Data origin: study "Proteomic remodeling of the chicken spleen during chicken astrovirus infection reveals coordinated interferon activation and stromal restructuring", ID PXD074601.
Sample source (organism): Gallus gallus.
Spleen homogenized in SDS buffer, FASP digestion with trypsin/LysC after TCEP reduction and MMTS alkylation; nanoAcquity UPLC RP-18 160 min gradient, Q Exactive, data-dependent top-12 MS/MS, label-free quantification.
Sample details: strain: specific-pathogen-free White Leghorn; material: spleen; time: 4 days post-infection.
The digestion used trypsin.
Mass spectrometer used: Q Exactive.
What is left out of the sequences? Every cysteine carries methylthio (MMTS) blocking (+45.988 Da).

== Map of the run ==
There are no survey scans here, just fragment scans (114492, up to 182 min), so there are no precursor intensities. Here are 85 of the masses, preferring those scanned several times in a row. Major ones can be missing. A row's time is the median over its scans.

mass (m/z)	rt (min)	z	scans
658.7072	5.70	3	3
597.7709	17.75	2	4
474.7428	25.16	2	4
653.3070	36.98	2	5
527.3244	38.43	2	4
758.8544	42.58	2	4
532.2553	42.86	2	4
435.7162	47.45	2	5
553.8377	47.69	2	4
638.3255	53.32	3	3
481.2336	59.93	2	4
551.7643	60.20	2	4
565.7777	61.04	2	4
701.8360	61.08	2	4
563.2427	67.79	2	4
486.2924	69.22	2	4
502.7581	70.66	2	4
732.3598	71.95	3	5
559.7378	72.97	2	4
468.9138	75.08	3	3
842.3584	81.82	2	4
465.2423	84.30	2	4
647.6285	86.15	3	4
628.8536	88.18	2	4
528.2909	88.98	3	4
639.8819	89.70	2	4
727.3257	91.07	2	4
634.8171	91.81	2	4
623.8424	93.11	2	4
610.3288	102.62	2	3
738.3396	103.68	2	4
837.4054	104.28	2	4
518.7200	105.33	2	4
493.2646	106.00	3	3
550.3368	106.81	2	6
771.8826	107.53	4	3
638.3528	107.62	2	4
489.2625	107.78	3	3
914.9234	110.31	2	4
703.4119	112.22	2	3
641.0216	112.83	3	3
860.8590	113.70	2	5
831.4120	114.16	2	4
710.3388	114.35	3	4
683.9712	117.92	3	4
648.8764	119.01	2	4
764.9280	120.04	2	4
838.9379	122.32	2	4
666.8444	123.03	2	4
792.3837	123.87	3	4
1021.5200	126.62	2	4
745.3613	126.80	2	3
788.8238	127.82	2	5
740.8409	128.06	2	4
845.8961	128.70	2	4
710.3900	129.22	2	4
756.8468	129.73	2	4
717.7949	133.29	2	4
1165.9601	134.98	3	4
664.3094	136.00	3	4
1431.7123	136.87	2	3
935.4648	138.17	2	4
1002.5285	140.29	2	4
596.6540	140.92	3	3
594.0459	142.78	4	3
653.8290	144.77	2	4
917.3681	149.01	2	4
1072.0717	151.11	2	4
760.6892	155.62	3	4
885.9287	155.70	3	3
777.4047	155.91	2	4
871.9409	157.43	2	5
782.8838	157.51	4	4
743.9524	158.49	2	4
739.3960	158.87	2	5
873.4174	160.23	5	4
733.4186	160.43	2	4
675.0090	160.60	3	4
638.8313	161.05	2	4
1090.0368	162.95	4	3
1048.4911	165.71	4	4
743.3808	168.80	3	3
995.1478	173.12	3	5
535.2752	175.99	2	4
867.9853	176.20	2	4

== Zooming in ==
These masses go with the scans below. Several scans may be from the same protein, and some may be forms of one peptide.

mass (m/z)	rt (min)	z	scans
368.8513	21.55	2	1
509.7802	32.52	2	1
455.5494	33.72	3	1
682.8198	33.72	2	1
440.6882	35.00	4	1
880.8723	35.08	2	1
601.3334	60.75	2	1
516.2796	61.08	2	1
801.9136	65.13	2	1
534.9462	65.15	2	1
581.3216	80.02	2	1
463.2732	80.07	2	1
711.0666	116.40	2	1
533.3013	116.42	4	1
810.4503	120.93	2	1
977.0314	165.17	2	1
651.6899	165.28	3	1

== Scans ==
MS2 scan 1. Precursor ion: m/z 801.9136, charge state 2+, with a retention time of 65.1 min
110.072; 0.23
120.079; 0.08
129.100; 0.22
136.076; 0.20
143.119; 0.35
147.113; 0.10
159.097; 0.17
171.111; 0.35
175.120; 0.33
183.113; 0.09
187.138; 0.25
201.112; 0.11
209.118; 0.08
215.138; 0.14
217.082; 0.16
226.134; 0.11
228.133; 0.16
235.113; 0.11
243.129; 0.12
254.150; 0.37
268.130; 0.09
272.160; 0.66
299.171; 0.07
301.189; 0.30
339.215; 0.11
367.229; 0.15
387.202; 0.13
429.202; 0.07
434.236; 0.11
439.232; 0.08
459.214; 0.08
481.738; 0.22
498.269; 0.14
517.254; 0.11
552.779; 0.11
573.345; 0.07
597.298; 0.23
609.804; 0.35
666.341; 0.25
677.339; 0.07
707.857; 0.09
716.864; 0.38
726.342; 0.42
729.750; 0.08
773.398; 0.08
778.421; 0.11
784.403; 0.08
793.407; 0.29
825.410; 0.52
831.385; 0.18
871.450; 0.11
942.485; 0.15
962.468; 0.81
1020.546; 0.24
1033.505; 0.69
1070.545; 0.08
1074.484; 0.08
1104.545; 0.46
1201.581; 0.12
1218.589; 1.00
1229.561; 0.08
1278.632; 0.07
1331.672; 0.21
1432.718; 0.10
First choice: GITINAAHVEYSTAR - 99%
Fragment annotation: imm(H) 110.07, imm(Y) 136.08, a_2 143.12, b_2 171.11, y_1 175.12, int. IT 215.14, int. IN 228.13, b_3-H2O 254.15, b_3 272.16, int. INA 299.17, y_4 434.24, y_8^2 481.74, y_9^2 517.25, y_10^2 552.78, y_5 597.30, y_11^2 609.80, y_12^2 666.34, y_13-H2O^2 707.86, y_13^2 716.86, y_6 726.34, y_14^2 773.40, b_8 778.42, precursor-NH3^2 793.41, y_7 825.41, y_8 962.47, y_9 1033.51, y_10 1104.55, y_11 1218.59, y_12 1331.67, y_13 1432.72

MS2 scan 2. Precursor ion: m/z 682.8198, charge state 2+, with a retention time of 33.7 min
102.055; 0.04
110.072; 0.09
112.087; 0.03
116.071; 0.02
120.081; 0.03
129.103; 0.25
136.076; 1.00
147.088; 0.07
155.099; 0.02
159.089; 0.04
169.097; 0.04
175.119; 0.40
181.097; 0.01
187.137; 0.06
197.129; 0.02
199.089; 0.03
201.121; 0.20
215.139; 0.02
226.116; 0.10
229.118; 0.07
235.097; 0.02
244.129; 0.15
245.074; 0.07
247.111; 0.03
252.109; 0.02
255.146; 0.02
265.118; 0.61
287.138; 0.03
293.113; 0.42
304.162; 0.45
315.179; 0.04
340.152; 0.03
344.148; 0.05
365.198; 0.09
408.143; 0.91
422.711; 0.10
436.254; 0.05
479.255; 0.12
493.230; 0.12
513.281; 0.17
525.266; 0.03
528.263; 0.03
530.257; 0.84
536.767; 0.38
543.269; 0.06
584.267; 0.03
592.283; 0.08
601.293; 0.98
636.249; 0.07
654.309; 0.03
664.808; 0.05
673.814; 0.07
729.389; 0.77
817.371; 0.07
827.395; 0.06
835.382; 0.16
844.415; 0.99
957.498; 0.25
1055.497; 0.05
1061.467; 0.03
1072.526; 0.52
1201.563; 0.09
First choice: YEDIDKAPEER - 99%
Fragment annotation: imm(E) 102.06, imm(R-NH3) 112.09, imm(Y) 136.08, int. AP 169.10, y_1 175.12, int. DI 229.12, int. DK 244.13, a_2 265.12, y_2-NH3 287.14, b_2 293.11, y_2 304.16, y_6^2 365.20, b_3 408.14, y_7^2 422.71, y_8^2 479.26, y_4 530.26, y_9^2 536.77, y_5-NH3 584.27, y_10-H2O^2 592.28, y_5 601.29, b_5 636.25, precursor-H2O^2 673.81, y_6 729.39, b_7-H2O 817.37, y_7-NH3 827.40, b_7 835.38, y_7 844.42, y_8 957.50, y_9-NH3 1055.50, y_9 1072.53, y_10 1201.56

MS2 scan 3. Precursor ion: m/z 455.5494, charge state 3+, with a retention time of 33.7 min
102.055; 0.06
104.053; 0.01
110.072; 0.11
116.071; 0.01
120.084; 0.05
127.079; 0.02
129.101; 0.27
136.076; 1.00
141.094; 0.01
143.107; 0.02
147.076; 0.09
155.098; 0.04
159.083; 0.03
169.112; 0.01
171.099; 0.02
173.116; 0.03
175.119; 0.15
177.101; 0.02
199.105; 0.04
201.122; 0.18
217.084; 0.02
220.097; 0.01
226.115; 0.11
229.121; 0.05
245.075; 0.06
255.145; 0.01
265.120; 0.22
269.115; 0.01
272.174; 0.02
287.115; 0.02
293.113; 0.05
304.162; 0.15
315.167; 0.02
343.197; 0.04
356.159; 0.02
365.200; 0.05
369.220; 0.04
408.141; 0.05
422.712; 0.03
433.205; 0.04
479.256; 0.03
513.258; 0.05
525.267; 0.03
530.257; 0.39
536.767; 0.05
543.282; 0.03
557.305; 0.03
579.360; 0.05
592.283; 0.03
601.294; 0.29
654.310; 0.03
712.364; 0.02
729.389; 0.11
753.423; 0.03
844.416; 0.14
The same neutral mass as scan 2, in a different charge state and at about the same time. Recurring here: that scan's y_4, y_5, y_6, y_6^2, y_7, y_7^2, y_8^2 and y_9^2.
First choice: YEDIDKAPEER - 99%
Fragment annotation: imm(E) 102.06, imm(Y) 136.08, y_1 175.12, int. DI-CO 201.12, int. ED-CO 217.08, int. DI 229.12, int. ED 245.08, a_2 265.12, b_2 293.11, y_2 304.16, int. DKA 315.17, y_6^2 365.20, b_3 408.14, y_7^2 422.71, y_3 433.21, y_8^2 479.26, y_4 530.26, y_9^2 536.77, y_10-H2O^2 592.28, y_5 601.29, y_6-NH3 712.36, y_6 729.39, y_7 844.42

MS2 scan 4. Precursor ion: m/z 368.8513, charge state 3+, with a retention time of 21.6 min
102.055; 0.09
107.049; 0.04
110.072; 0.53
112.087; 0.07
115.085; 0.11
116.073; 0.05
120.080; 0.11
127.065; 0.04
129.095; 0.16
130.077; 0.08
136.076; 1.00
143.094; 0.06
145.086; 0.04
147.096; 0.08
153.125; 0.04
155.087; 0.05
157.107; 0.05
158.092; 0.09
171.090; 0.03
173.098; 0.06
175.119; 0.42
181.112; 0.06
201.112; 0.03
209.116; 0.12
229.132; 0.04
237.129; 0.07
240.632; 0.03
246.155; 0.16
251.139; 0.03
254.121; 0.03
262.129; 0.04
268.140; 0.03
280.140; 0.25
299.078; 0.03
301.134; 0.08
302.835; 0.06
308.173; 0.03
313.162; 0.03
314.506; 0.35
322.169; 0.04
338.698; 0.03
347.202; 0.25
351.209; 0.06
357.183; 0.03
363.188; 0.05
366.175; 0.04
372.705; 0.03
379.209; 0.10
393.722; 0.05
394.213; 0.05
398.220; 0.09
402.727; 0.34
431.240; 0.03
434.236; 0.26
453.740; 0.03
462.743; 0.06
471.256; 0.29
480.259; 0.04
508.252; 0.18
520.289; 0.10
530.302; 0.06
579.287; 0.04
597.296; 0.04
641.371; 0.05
Relative to scan 1, this peptide measures about 498.28 Da lighter. The peaks in common include scan 1's y_1, y_4 and y_5. Shifted by that mass: scan 1's b_8 to 280.14 (b_3 here).
First choice: AAHVEYSTAR - 99%
Fragment annotation: imm(E) 102.06, imm(H) 110.07, imm(R-NH3) 112.09, a_2 115.09, imm(Y) 136.08, y_1-H2O 157.11, y_1-NH3 158.09, y_1 175.12, y_2-NH3 229.13, y_2 246.16, b_3-H2O 262.13, b_3 280.14, int. AHV 308.17, y_3 347.20, int. HVE 366.18, b_4 379.21, y_4 434.24, a_5 480.26, b_5 508.25, y_5-H2O 579.29, y_5 597.30

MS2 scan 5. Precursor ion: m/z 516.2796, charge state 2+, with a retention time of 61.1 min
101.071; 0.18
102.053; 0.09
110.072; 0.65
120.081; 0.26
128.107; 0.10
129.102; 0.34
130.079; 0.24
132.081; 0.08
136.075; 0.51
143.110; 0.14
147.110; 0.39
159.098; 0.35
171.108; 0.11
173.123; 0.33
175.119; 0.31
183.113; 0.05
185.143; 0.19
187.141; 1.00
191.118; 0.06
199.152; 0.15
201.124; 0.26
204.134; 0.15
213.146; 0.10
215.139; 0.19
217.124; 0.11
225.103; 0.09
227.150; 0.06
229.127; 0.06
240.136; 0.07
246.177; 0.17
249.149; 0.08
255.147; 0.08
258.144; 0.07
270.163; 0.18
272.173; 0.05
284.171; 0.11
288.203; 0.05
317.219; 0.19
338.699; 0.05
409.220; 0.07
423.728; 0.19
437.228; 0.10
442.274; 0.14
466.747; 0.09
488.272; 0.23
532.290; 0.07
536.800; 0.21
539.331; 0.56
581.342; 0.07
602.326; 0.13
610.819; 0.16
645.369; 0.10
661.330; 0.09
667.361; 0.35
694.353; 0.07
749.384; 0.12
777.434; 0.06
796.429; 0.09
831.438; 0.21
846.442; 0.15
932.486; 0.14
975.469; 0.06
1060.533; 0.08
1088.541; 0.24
First choice: VTGLETFHK - 99%
Fragment annotation: imm(H) 110.07, imm(F) 120.08, y_1-H2O 129.10, y_1 147.11, b_2-H2O 183.11, b_2 201.12, b_3-H2O 240.14, b_3 258.14, y_2 284.17, y_8^2 466.75, y_4 532.29, y_5 661.33, y_7 831.44, y_8 932.49

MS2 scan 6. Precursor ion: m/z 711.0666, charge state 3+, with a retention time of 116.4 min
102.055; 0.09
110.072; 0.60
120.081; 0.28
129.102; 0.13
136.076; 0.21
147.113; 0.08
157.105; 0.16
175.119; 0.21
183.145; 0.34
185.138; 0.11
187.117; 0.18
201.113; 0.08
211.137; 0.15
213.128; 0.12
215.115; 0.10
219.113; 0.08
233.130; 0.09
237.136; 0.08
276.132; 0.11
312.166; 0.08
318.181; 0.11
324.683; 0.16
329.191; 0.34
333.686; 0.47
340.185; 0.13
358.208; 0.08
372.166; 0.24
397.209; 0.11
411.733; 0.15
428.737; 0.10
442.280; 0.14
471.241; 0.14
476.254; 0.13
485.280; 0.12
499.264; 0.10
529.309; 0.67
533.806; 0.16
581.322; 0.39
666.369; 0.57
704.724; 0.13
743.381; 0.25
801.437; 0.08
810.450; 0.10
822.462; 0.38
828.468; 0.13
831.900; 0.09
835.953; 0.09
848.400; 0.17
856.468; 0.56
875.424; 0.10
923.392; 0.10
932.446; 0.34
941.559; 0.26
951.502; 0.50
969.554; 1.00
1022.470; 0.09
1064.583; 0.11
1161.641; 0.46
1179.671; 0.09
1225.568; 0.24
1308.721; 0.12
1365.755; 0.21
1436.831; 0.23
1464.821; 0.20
First choice: DVQRPFLLPIEGVHSIPGR via the M+1 peak - 99%
Fragment annotation: imm(E) 102.06, imm(H) 110.07, imm(F) 120.08, y_1 175.12, y_4-NH3^2 213.13, y_2-NH3 215.12, int. VH 237.14, y_3-NH3 312.17, y_6-H2O^2 324.68, y_3 329.19, y_6^2 333.69, int. PIE 340.19, int. PIEG 397.21, y_8^2 411.73, b_7^2 428.74, y_4 442.28, y_9^2 476.25, b_8^2 485.28, b_4 499.26, y_5 529.31, b_9^2 533.81, y_11^2 581.32, y_6 666.37, precursor-H2O^3 704.72, b_6 743.38, b_14^2 801.44, y_8 822.46, a_7 828.47, b_15-H2O^2 835.95, b_7 856.47, a_8 941.56, y_9 951.50, b_8 969.55, y_10 1064.58, y_11 1161.64, b_11 1308.72, b_12 1365.76, a_13 1436.83, b_13 1464.82

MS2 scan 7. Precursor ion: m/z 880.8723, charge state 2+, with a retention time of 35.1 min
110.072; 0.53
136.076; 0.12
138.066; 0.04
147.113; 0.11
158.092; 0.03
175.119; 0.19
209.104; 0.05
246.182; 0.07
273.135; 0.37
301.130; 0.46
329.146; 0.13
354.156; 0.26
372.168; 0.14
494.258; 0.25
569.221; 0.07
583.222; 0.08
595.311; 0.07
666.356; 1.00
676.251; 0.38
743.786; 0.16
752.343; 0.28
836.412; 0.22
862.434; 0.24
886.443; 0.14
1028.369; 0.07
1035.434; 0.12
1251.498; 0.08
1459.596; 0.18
First choice: HYAHTDCPGHADYVK via the M+1 peak - 99%
Fragment annotation: imm(H) 110.07, imm(Y) 136.08, y_1 147.11, int. AH 209.10, y_2 246.18, a_2 273.14, b_2 301.13, b_3-H2O 354.16, b_3 372.17, b_10^2 583.22, y_5 595.31, b_12^2 676.25, y_8 886.44, b_9 1028.37, y_9 1035.43, y_11 1251.50, y_13 1459.60

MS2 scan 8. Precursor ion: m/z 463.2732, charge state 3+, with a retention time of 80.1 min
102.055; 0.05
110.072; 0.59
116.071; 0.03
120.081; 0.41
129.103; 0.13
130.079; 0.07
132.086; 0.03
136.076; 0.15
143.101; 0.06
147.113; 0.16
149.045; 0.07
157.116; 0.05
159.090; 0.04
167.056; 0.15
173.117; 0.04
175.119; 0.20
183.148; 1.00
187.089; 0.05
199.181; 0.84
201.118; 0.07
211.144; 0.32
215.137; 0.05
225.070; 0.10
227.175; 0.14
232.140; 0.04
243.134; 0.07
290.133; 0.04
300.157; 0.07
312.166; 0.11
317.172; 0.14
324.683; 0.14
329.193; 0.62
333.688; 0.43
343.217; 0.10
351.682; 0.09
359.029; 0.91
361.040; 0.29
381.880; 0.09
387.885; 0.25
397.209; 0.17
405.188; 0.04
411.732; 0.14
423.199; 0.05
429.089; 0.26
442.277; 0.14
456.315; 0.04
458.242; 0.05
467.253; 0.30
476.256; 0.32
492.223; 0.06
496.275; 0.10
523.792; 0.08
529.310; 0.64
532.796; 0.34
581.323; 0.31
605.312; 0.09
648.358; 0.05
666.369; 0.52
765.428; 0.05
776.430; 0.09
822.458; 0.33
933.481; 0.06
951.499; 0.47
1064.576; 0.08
First choice: LLPIEGVHSIPGR - 99%
Fragment annotation: imm(E) 102.06, imm(H) 110.07, y_1 175.12, int. LP-CO 183.15, a_2 199.18, int. LP 211.14, int. IE-CO 215.14, b_2 227.18, y_2 232.14, int. IE 243.13, int. IEG 300.16, y_3-NH3 312.17, y_6-H2O^2 324.68, y_3 329.19, y_6^2 333.69, y_11^3 387.89, int. PIEG 397.21, y_8^2 411.73, int. EGVH 423.20, y_4 442.28, y_9-H2O^2 467.25, y_9^2 476.26, int. PIEGV 496.28, y_10-H2O^2 523.79, y_5 529.31, y_10^2 532.80, y_11^2 581.32, y_6-H2O 648.36, y_6 666.37, y_8 822.46, y_9 951.50, y_10 1064.58

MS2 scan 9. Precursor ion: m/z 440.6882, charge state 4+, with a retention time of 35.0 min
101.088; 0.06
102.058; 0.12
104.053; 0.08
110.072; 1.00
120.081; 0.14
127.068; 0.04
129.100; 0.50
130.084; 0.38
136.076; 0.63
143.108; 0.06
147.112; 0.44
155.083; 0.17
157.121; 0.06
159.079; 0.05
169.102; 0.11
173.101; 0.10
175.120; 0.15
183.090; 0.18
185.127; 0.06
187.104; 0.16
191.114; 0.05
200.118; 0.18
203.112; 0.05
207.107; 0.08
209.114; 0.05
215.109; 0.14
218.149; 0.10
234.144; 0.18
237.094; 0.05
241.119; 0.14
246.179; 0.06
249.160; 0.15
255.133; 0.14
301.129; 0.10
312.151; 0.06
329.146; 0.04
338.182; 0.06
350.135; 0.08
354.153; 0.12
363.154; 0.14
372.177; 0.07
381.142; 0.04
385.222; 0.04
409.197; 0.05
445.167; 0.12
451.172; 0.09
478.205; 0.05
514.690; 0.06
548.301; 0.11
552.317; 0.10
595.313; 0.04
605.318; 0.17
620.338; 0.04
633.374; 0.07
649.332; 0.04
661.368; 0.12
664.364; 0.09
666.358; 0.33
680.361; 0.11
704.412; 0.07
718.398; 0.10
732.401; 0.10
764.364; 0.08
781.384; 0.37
First choice: HYAHTDCPGHADYVK - 99%
Fragment annotation: imm(H) 110.07, y_1-NH3 130.08, imm(Y) 136.08, y_1 147.11, y_2 246.18, b_2 301.13, int. ADY 350.14, b_3-H2O 354.15, b_6^2 363.15, b_12^3 451.17, int. PGHAD 478.21, b_9^2 514.69, y_5 595.31

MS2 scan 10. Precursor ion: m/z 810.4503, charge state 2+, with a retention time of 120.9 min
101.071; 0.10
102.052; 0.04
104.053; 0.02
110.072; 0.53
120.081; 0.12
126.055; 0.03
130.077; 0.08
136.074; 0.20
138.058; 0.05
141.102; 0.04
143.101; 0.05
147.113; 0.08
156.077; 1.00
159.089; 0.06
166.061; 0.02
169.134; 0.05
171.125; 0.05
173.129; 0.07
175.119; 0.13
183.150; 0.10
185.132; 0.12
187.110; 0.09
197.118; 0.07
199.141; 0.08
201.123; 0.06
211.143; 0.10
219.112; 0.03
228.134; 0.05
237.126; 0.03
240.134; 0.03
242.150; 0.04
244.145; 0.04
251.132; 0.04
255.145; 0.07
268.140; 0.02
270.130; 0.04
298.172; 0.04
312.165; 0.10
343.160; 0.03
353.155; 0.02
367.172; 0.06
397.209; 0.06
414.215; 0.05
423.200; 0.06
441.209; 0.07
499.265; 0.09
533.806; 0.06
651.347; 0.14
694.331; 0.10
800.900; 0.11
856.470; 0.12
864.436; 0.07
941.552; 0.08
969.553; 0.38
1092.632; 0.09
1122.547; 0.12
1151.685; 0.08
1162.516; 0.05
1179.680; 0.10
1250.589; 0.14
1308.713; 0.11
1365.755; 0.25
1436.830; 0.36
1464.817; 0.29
First choice: DVQRPFLLPIEGVH - 99%
Fragment annotation: imm(Q) 101.07, imm(H) 110.07, imm(F) 120.08, y_1 156.08, int. LP-CO 183.15, a_2 187.11, int. LP 211.14, int. VQ 228.13, y_2 255.15, y_3 312.17, b_3 343.16, int. PIEG 397.21, y_4-H2O 423.20, y_4 441.21, b_4 499.27, b_9^2 533.81, y_6 651.35, b_7 856.47, a_8 941.55, b_8 969.55, b_10 1179.68, b_11 1308.71, b_12 1365.76, a_13 1436.83, b_13 1464.82

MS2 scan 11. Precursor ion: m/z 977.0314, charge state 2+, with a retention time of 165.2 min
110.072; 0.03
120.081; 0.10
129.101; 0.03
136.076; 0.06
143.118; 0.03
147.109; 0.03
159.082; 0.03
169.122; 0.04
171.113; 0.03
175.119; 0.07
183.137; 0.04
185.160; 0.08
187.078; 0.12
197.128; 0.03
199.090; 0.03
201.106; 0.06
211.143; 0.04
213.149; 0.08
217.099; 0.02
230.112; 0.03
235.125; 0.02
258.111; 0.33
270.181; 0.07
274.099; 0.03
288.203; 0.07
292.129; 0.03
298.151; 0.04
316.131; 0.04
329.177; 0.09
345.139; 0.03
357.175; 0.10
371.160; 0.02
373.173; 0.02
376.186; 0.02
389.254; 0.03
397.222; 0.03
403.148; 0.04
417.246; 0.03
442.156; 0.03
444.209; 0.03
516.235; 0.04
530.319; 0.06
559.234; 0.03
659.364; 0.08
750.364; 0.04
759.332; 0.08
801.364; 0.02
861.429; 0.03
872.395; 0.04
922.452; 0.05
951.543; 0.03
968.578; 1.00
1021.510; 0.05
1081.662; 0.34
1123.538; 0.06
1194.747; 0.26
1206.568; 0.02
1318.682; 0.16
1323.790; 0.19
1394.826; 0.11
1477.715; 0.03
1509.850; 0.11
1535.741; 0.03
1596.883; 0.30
First choice: ADAVSDAELLPLVELELR - 99%
Fragment annotation: int. AV-CO 143.12, int. AV 171.11, y_1 175.12, int. LP 211.14, a_3 230.11, b_3 258.11, y_2 288.20, b_4 357.18, int. DAVS 373.17, int. SDAE 403.15, y_3 417.25, b_5 444.21, b_6 559.23, b_9 872.40, y_8-NH3 951.54, y_8 968.58, y_9 1081.66, y_10 1194.75, y_11 1323.79, y_12 1394.83, y_13 1509.85, y_14 1596.88

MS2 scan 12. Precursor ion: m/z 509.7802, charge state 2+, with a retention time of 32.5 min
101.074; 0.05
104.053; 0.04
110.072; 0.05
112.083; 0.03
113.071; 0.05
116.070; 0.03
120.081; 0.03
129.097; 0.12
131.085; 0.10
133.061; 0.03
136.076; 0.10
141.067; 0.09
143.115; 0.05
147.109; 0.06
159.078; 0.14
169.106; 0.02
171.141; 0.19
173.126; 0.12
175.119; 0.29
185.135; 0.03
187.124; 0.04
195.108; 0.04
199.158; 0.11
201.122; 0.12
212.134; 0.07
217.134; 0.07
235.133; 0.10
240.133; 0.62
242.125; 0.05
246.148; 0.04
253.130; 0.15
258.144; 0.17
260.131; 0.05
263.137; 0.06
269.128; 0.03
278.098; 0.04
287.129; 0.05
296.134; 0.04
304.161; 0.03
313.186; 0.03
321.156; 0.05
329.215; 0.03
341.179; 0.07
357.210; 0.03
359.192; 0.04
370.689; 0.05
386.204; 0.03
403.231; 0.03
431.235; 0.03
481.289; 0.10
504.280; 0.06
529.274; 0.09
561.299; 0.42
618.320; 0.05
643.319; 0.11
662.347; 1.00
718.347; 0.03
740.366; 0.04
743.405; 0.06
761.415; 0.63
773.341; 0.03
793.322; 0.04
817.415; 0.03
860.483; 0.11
First choice: GTVVTGTVER - 99%
Fragment annotation: b_2-H2O 141.07, b_2 159.08, y_1 175.12, int. TV 201.12, b_3-H2O 240.13, b_3 258.14, y_2 304.16, a_4 329.22, b_4 357.21, int. VTGT 359.19, y_3-NH3 386.20, y_3 403.23, y_4 504.28, y_5 561.30, y_6 662.35, y_7-H2O 743.41, y_7 761.42, y_8 860.48

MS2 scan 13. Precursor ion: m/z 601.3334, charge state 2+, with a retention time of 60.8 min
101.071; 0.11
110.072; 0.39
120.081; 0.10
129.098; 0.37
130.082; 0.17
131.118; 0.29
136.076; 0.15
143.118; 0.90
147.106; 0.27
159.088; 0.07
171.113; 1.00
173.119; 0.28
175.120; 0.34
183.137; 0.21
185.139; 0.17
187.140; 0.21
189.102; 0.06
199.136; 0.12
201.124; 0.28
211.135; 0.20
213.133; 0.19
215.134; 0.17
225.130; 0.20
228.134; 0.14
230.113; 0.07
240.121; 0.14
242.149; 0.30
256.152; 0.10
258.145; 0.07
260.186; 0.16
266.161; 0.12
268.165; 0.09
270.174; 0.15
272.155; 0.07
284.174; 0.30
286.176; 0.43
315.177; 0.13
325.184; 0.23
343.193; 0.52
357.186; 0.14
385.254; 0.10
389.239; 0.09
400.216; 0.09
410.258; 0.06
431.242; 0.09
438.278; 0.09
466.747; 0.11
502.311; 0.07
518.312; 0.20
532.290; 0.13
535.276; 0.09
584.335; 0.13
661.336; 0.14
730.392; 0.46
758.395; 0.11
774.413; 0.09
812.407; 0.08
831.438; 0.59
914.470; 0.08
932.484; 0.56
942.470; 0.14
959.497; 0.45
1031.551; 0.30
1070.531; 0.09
Relative to scan 5, this peptide measures about 170.11 Da heavier. Shared peaks include scan 5's y_2, y_4, y_5, y_7, y_8 and y_8^2.
First choice: AVVTGLETFHK - 99%
Fragment annotation: imm(H) 110.07, imm(F) 120.08, a_2 143.12, b_2 171.11, int. VTG 258.15, y_2-H2O 266.16, y_2 284.17, y_3 431.24, y_8^2 466.75, y_4 532.29, y_5 661.34, y_6 774.41, y_7 831.44, y_8-H2O 914.47, y_8 932.48, y_9 1031.55

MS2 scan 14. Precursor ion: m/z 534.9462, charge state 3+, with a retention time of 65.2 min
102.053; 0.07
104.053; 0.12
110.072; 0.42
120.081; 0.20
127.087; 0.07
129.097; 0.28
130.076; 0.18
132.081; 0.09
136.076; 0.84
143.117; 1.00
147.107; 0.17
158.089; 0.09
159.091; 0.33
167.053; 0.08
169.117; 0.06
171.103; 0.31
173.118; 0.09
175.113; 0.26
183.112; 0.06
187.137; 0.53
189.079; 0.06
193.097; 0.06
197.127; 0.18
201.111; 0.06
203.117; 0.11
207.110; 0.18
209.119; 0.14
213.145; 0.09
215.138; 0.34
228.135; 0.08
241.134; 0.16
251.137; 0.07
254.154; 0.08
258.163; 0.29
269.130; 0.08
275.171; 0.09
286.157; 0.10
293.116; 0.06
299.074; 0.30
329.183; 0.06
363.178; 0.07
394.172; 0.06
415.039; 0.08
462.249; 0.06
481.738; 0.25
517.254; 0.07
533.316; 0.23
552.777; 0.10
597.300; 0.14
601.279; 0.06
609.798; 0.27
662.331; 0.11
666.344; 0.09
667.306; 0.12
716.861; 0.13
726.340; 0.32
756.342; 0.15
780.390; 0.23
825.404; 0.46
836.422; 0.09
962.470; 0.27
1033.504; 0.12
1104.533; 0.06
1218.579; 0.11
The same neutral mass as scan 1, at another charge and at about the same time. Shared peaks include that scan's y_9, y_9^2, y_10, y_10^2, y_11, y_11^2, y_12^2 and y_13^2.
First choice: GITINAAHVEYSTAR - 99%
Fragment annotation: imm(H) 110.07, imm(Y) 136.08, a_2 143.12, int. IT-H2O 197.13, int. IT 215.14, int. IN 228.14, b_3-H2O 254.15, int. TIN 329.18, y_8^2 481.74, y_9^2 517.25, y_10^2 552.78, y_5 597.30, y_11-NH3^2 601.28, y_11^2 609.80, y_12^2 666.34, y_13^2 716.86, y_6 726.34, y_7 825.40, y_8 962.47, y_9 1033.50, y_10 1104.53, y_11 1218.58

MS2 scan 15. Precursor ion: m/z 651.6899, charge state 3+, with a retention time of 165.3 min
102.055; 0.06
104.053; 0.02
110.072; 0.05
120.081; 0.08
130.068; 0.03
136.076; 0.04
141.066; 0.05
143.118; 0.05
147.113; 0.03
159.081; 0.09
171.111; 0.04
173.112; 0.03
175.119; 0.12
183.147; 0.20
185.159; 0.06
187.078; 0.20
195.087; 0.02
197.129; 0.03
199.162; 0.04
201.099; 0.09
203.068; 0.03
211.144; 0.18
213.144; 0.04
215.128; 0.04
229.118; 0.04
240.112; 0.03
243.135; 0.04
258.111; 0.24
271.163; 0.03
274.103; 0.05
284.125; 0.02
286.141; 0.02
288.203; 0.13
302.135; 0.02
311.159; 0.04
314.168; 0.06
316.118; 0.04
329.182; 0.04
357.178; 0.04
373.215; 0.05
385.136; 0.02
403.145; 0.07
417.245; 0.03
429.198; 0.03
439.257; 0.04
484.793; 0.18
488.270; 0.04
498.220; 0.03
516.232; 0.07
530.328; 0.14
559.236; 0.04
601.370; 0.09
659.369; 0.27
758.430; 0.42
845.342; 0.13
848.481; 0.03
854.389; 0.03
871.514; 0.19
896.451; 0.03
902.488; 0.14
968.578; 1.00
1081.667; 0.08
The same neutral mass as scan 11, at another charge and at about the same time. Recurring here: that scan's b_3, b_4, b_6, y_1, y_2, y_3, y_8 and y_9.
First choice: ADAVSDAELLPLVELELR - 99%
Fragment annotation: imm(E) 102.06, int. AV-CO 143.12, int. AV 171.11, y_1 175.12, int. LP-CO 183.15, int. SD 203.07, int. LP 211.14, int. VE 229.12, int. EL 243.14, b_3 258.11, int. SDA 274.10, int. VSD-H2O 284.13, int. DAV 286.14, y_2 288.20, int. VSD 302.14, a_4 329.18, b_4 357.18, int. SDAE 403.15, y_3 417.25, int. DAEL 429.20, int. PLVE 439.26, y_8^2 484.79, y_4 530.33, b_6 559.24, y_5 659.37, y_6 758.43, y_15^2 848.48, b_9-H2O 854.39, y_7 871.51, y_8 968.58, y_9 1081.67

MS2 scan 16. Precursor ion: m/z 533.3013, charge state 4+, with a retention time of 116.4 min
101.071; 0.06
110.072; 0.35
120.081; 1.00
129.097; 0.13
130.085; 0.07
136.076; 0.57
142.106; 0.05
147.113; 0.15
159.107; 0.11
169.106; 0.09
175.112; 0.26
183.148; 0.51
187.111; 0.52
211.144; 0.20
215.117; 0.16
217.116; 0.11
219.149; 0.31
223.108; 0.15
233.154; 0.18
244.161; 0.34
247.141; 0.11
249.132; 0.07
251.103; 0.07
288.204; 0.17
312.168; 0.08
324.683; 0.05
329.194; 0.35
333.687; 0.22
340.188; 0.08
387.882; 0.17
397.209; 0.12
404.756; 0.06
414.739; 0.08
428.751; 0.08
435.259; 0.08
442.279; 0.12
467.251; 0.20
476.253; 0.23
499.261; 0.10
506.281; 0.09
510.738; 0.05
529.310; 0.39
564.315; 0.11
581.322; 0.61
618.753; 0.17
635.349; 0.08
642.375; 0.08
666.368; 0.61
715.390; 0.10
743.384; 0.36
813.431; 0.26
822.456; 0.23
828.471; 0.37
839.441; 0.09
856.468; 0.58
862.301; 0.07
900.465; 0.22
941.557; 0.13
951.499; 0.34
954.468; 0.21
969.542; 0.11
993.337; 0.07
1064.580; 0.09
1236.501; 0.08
Compared with scan 10, the neutral mass is about 510.29 Da heavier. Shared peaks include that scan's b_4, b_7 and b_8. Moved by the same mass: scan 10's y_1 to 666.37 (y_6 here), y_3 to 822.46 (y_8 here), y_4 to 951.50 (y_9 here).
First choice: DVQRPFLLPIEGVHSIPGR - 99%
Fragment annotation: imm(Q) 101.07, imm(H) 110.07, imm(F) 120.08, int. LP-CO 183.15, a_2 187.11, int. LP 211.14, y_2-NH3 215.12, y_3-NH3 312.17, y_6-H2O^2 324.68, y_3 329.19, y_6^2 333.69, int. PIE 340.19, y_11^3 387.88, int. PIEG 397.21, y_4 442.28, y_9-H2O^2 467.25, y_9^2 476.25, b_4 499.26, y_5 529.31, y_11^2 581.32, y_6 666.37, a_6 715.39, b_6 743.38, y_8 822.46, a_7 828.47, b_7-NH3 839.44, b_7 856.47, a_8 941.56, y_9 951.50, b_8 969.54, y_10 1064.58

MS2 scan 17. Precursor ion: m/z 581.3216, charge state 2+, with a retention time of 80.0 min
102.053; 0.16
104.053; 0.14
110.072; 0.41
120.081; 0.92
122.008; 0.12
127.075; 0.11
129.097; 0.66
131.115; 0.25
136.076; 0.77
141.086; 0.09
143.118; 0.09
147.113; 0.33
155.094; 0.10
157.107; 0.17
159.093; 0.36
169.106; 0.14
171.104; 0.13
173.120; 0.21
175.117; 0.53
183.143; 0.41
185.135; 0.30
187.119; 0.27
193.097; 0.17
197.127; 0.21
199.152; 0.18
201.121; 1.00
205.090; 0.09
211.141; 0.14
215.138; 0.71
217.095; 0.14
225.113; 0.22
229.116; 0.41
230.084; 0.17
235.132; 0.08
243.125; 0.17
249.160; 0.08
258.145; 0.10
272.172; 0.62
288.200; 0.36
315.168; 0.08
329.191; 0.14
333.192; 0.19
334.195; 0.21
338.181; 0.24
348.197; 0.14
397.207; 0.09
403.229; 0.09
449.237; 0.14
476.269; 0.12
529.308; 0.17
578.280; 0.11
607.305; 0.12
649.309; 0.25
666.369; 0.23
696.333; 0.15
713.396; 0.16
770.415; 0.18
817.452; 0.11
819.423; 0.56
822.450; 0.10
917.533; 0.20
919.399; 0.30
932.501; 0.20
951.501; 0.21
Relative to scan 8, this peptide measures about 226.17 Da lighter. The peaks in common include that scan's y_1, y_3, y_5, y_6, y_8 and y_9.
First choice: PIEGVHSIPGR - 85%; alternatively something else - 15%
Fragment annotation: imm(E) 102.05, imm(H) 110.07, y_1-H2O 157.11, y_1 175.12, b_2 211.14, y_3 329.19, b_4 397.21, y_5 529.31, y_6 666.37, y_8 822.45, y_9 951.50

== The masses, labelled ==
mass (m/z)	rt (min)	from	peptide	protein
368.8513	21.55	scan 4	AAHVEYSTAR	TUFM
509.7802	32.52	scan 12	GTVVTGTVER	TUFM
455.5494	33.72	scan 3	YEDIDKAPEER	TUFM
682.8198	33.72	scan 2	YEDIDKAPEER	TUFM
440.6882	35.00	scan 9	HYAHTDCPGHADYVK	TUFM
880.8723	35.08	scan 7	HYAHTDCPGHADYVK via the M+1 peak	TUFM
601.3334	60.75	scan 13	AVVTGLETFHK	TUFM
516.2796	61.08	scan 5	VTGLETFHK	TUFM
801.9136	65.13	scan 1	GITINAAHVEYSTAR	TUFM
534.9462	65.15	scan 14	GITINAAHVEYSTAR	TUFM
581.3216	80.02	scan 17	PIEGVHSIPGR	TUFM
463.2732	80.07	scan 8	LLPIEGVHSIPGR	TUFM
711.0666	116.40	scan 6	DVQRPFLLPIEGVHSIPGR via the M+1 peak	TUFM
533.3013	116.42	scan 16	DVQRPFLLPIEGVHSIPGR	TUFM
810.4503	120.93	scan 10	DVQRPFLLPIEGVH	TUFM
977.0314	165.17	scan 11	ADAVSDAELLPLVELELR	TUFM
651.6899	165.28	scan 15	ADAVSDAELLPLVELELR	TUFM

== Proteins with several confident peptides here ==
- Scans 1, 2, 3, 4, 5, 6, 7, 8, 9, 10, 11, 12, 13, 14, 15, 16 and 17: 12 peptides of Elongation factor Tu, mitochondrial (TUFM, P84172). These scans cover residues 82-92, 95-109, 111-125, 173-190, 243-271 and 291-301 of its 352 residues.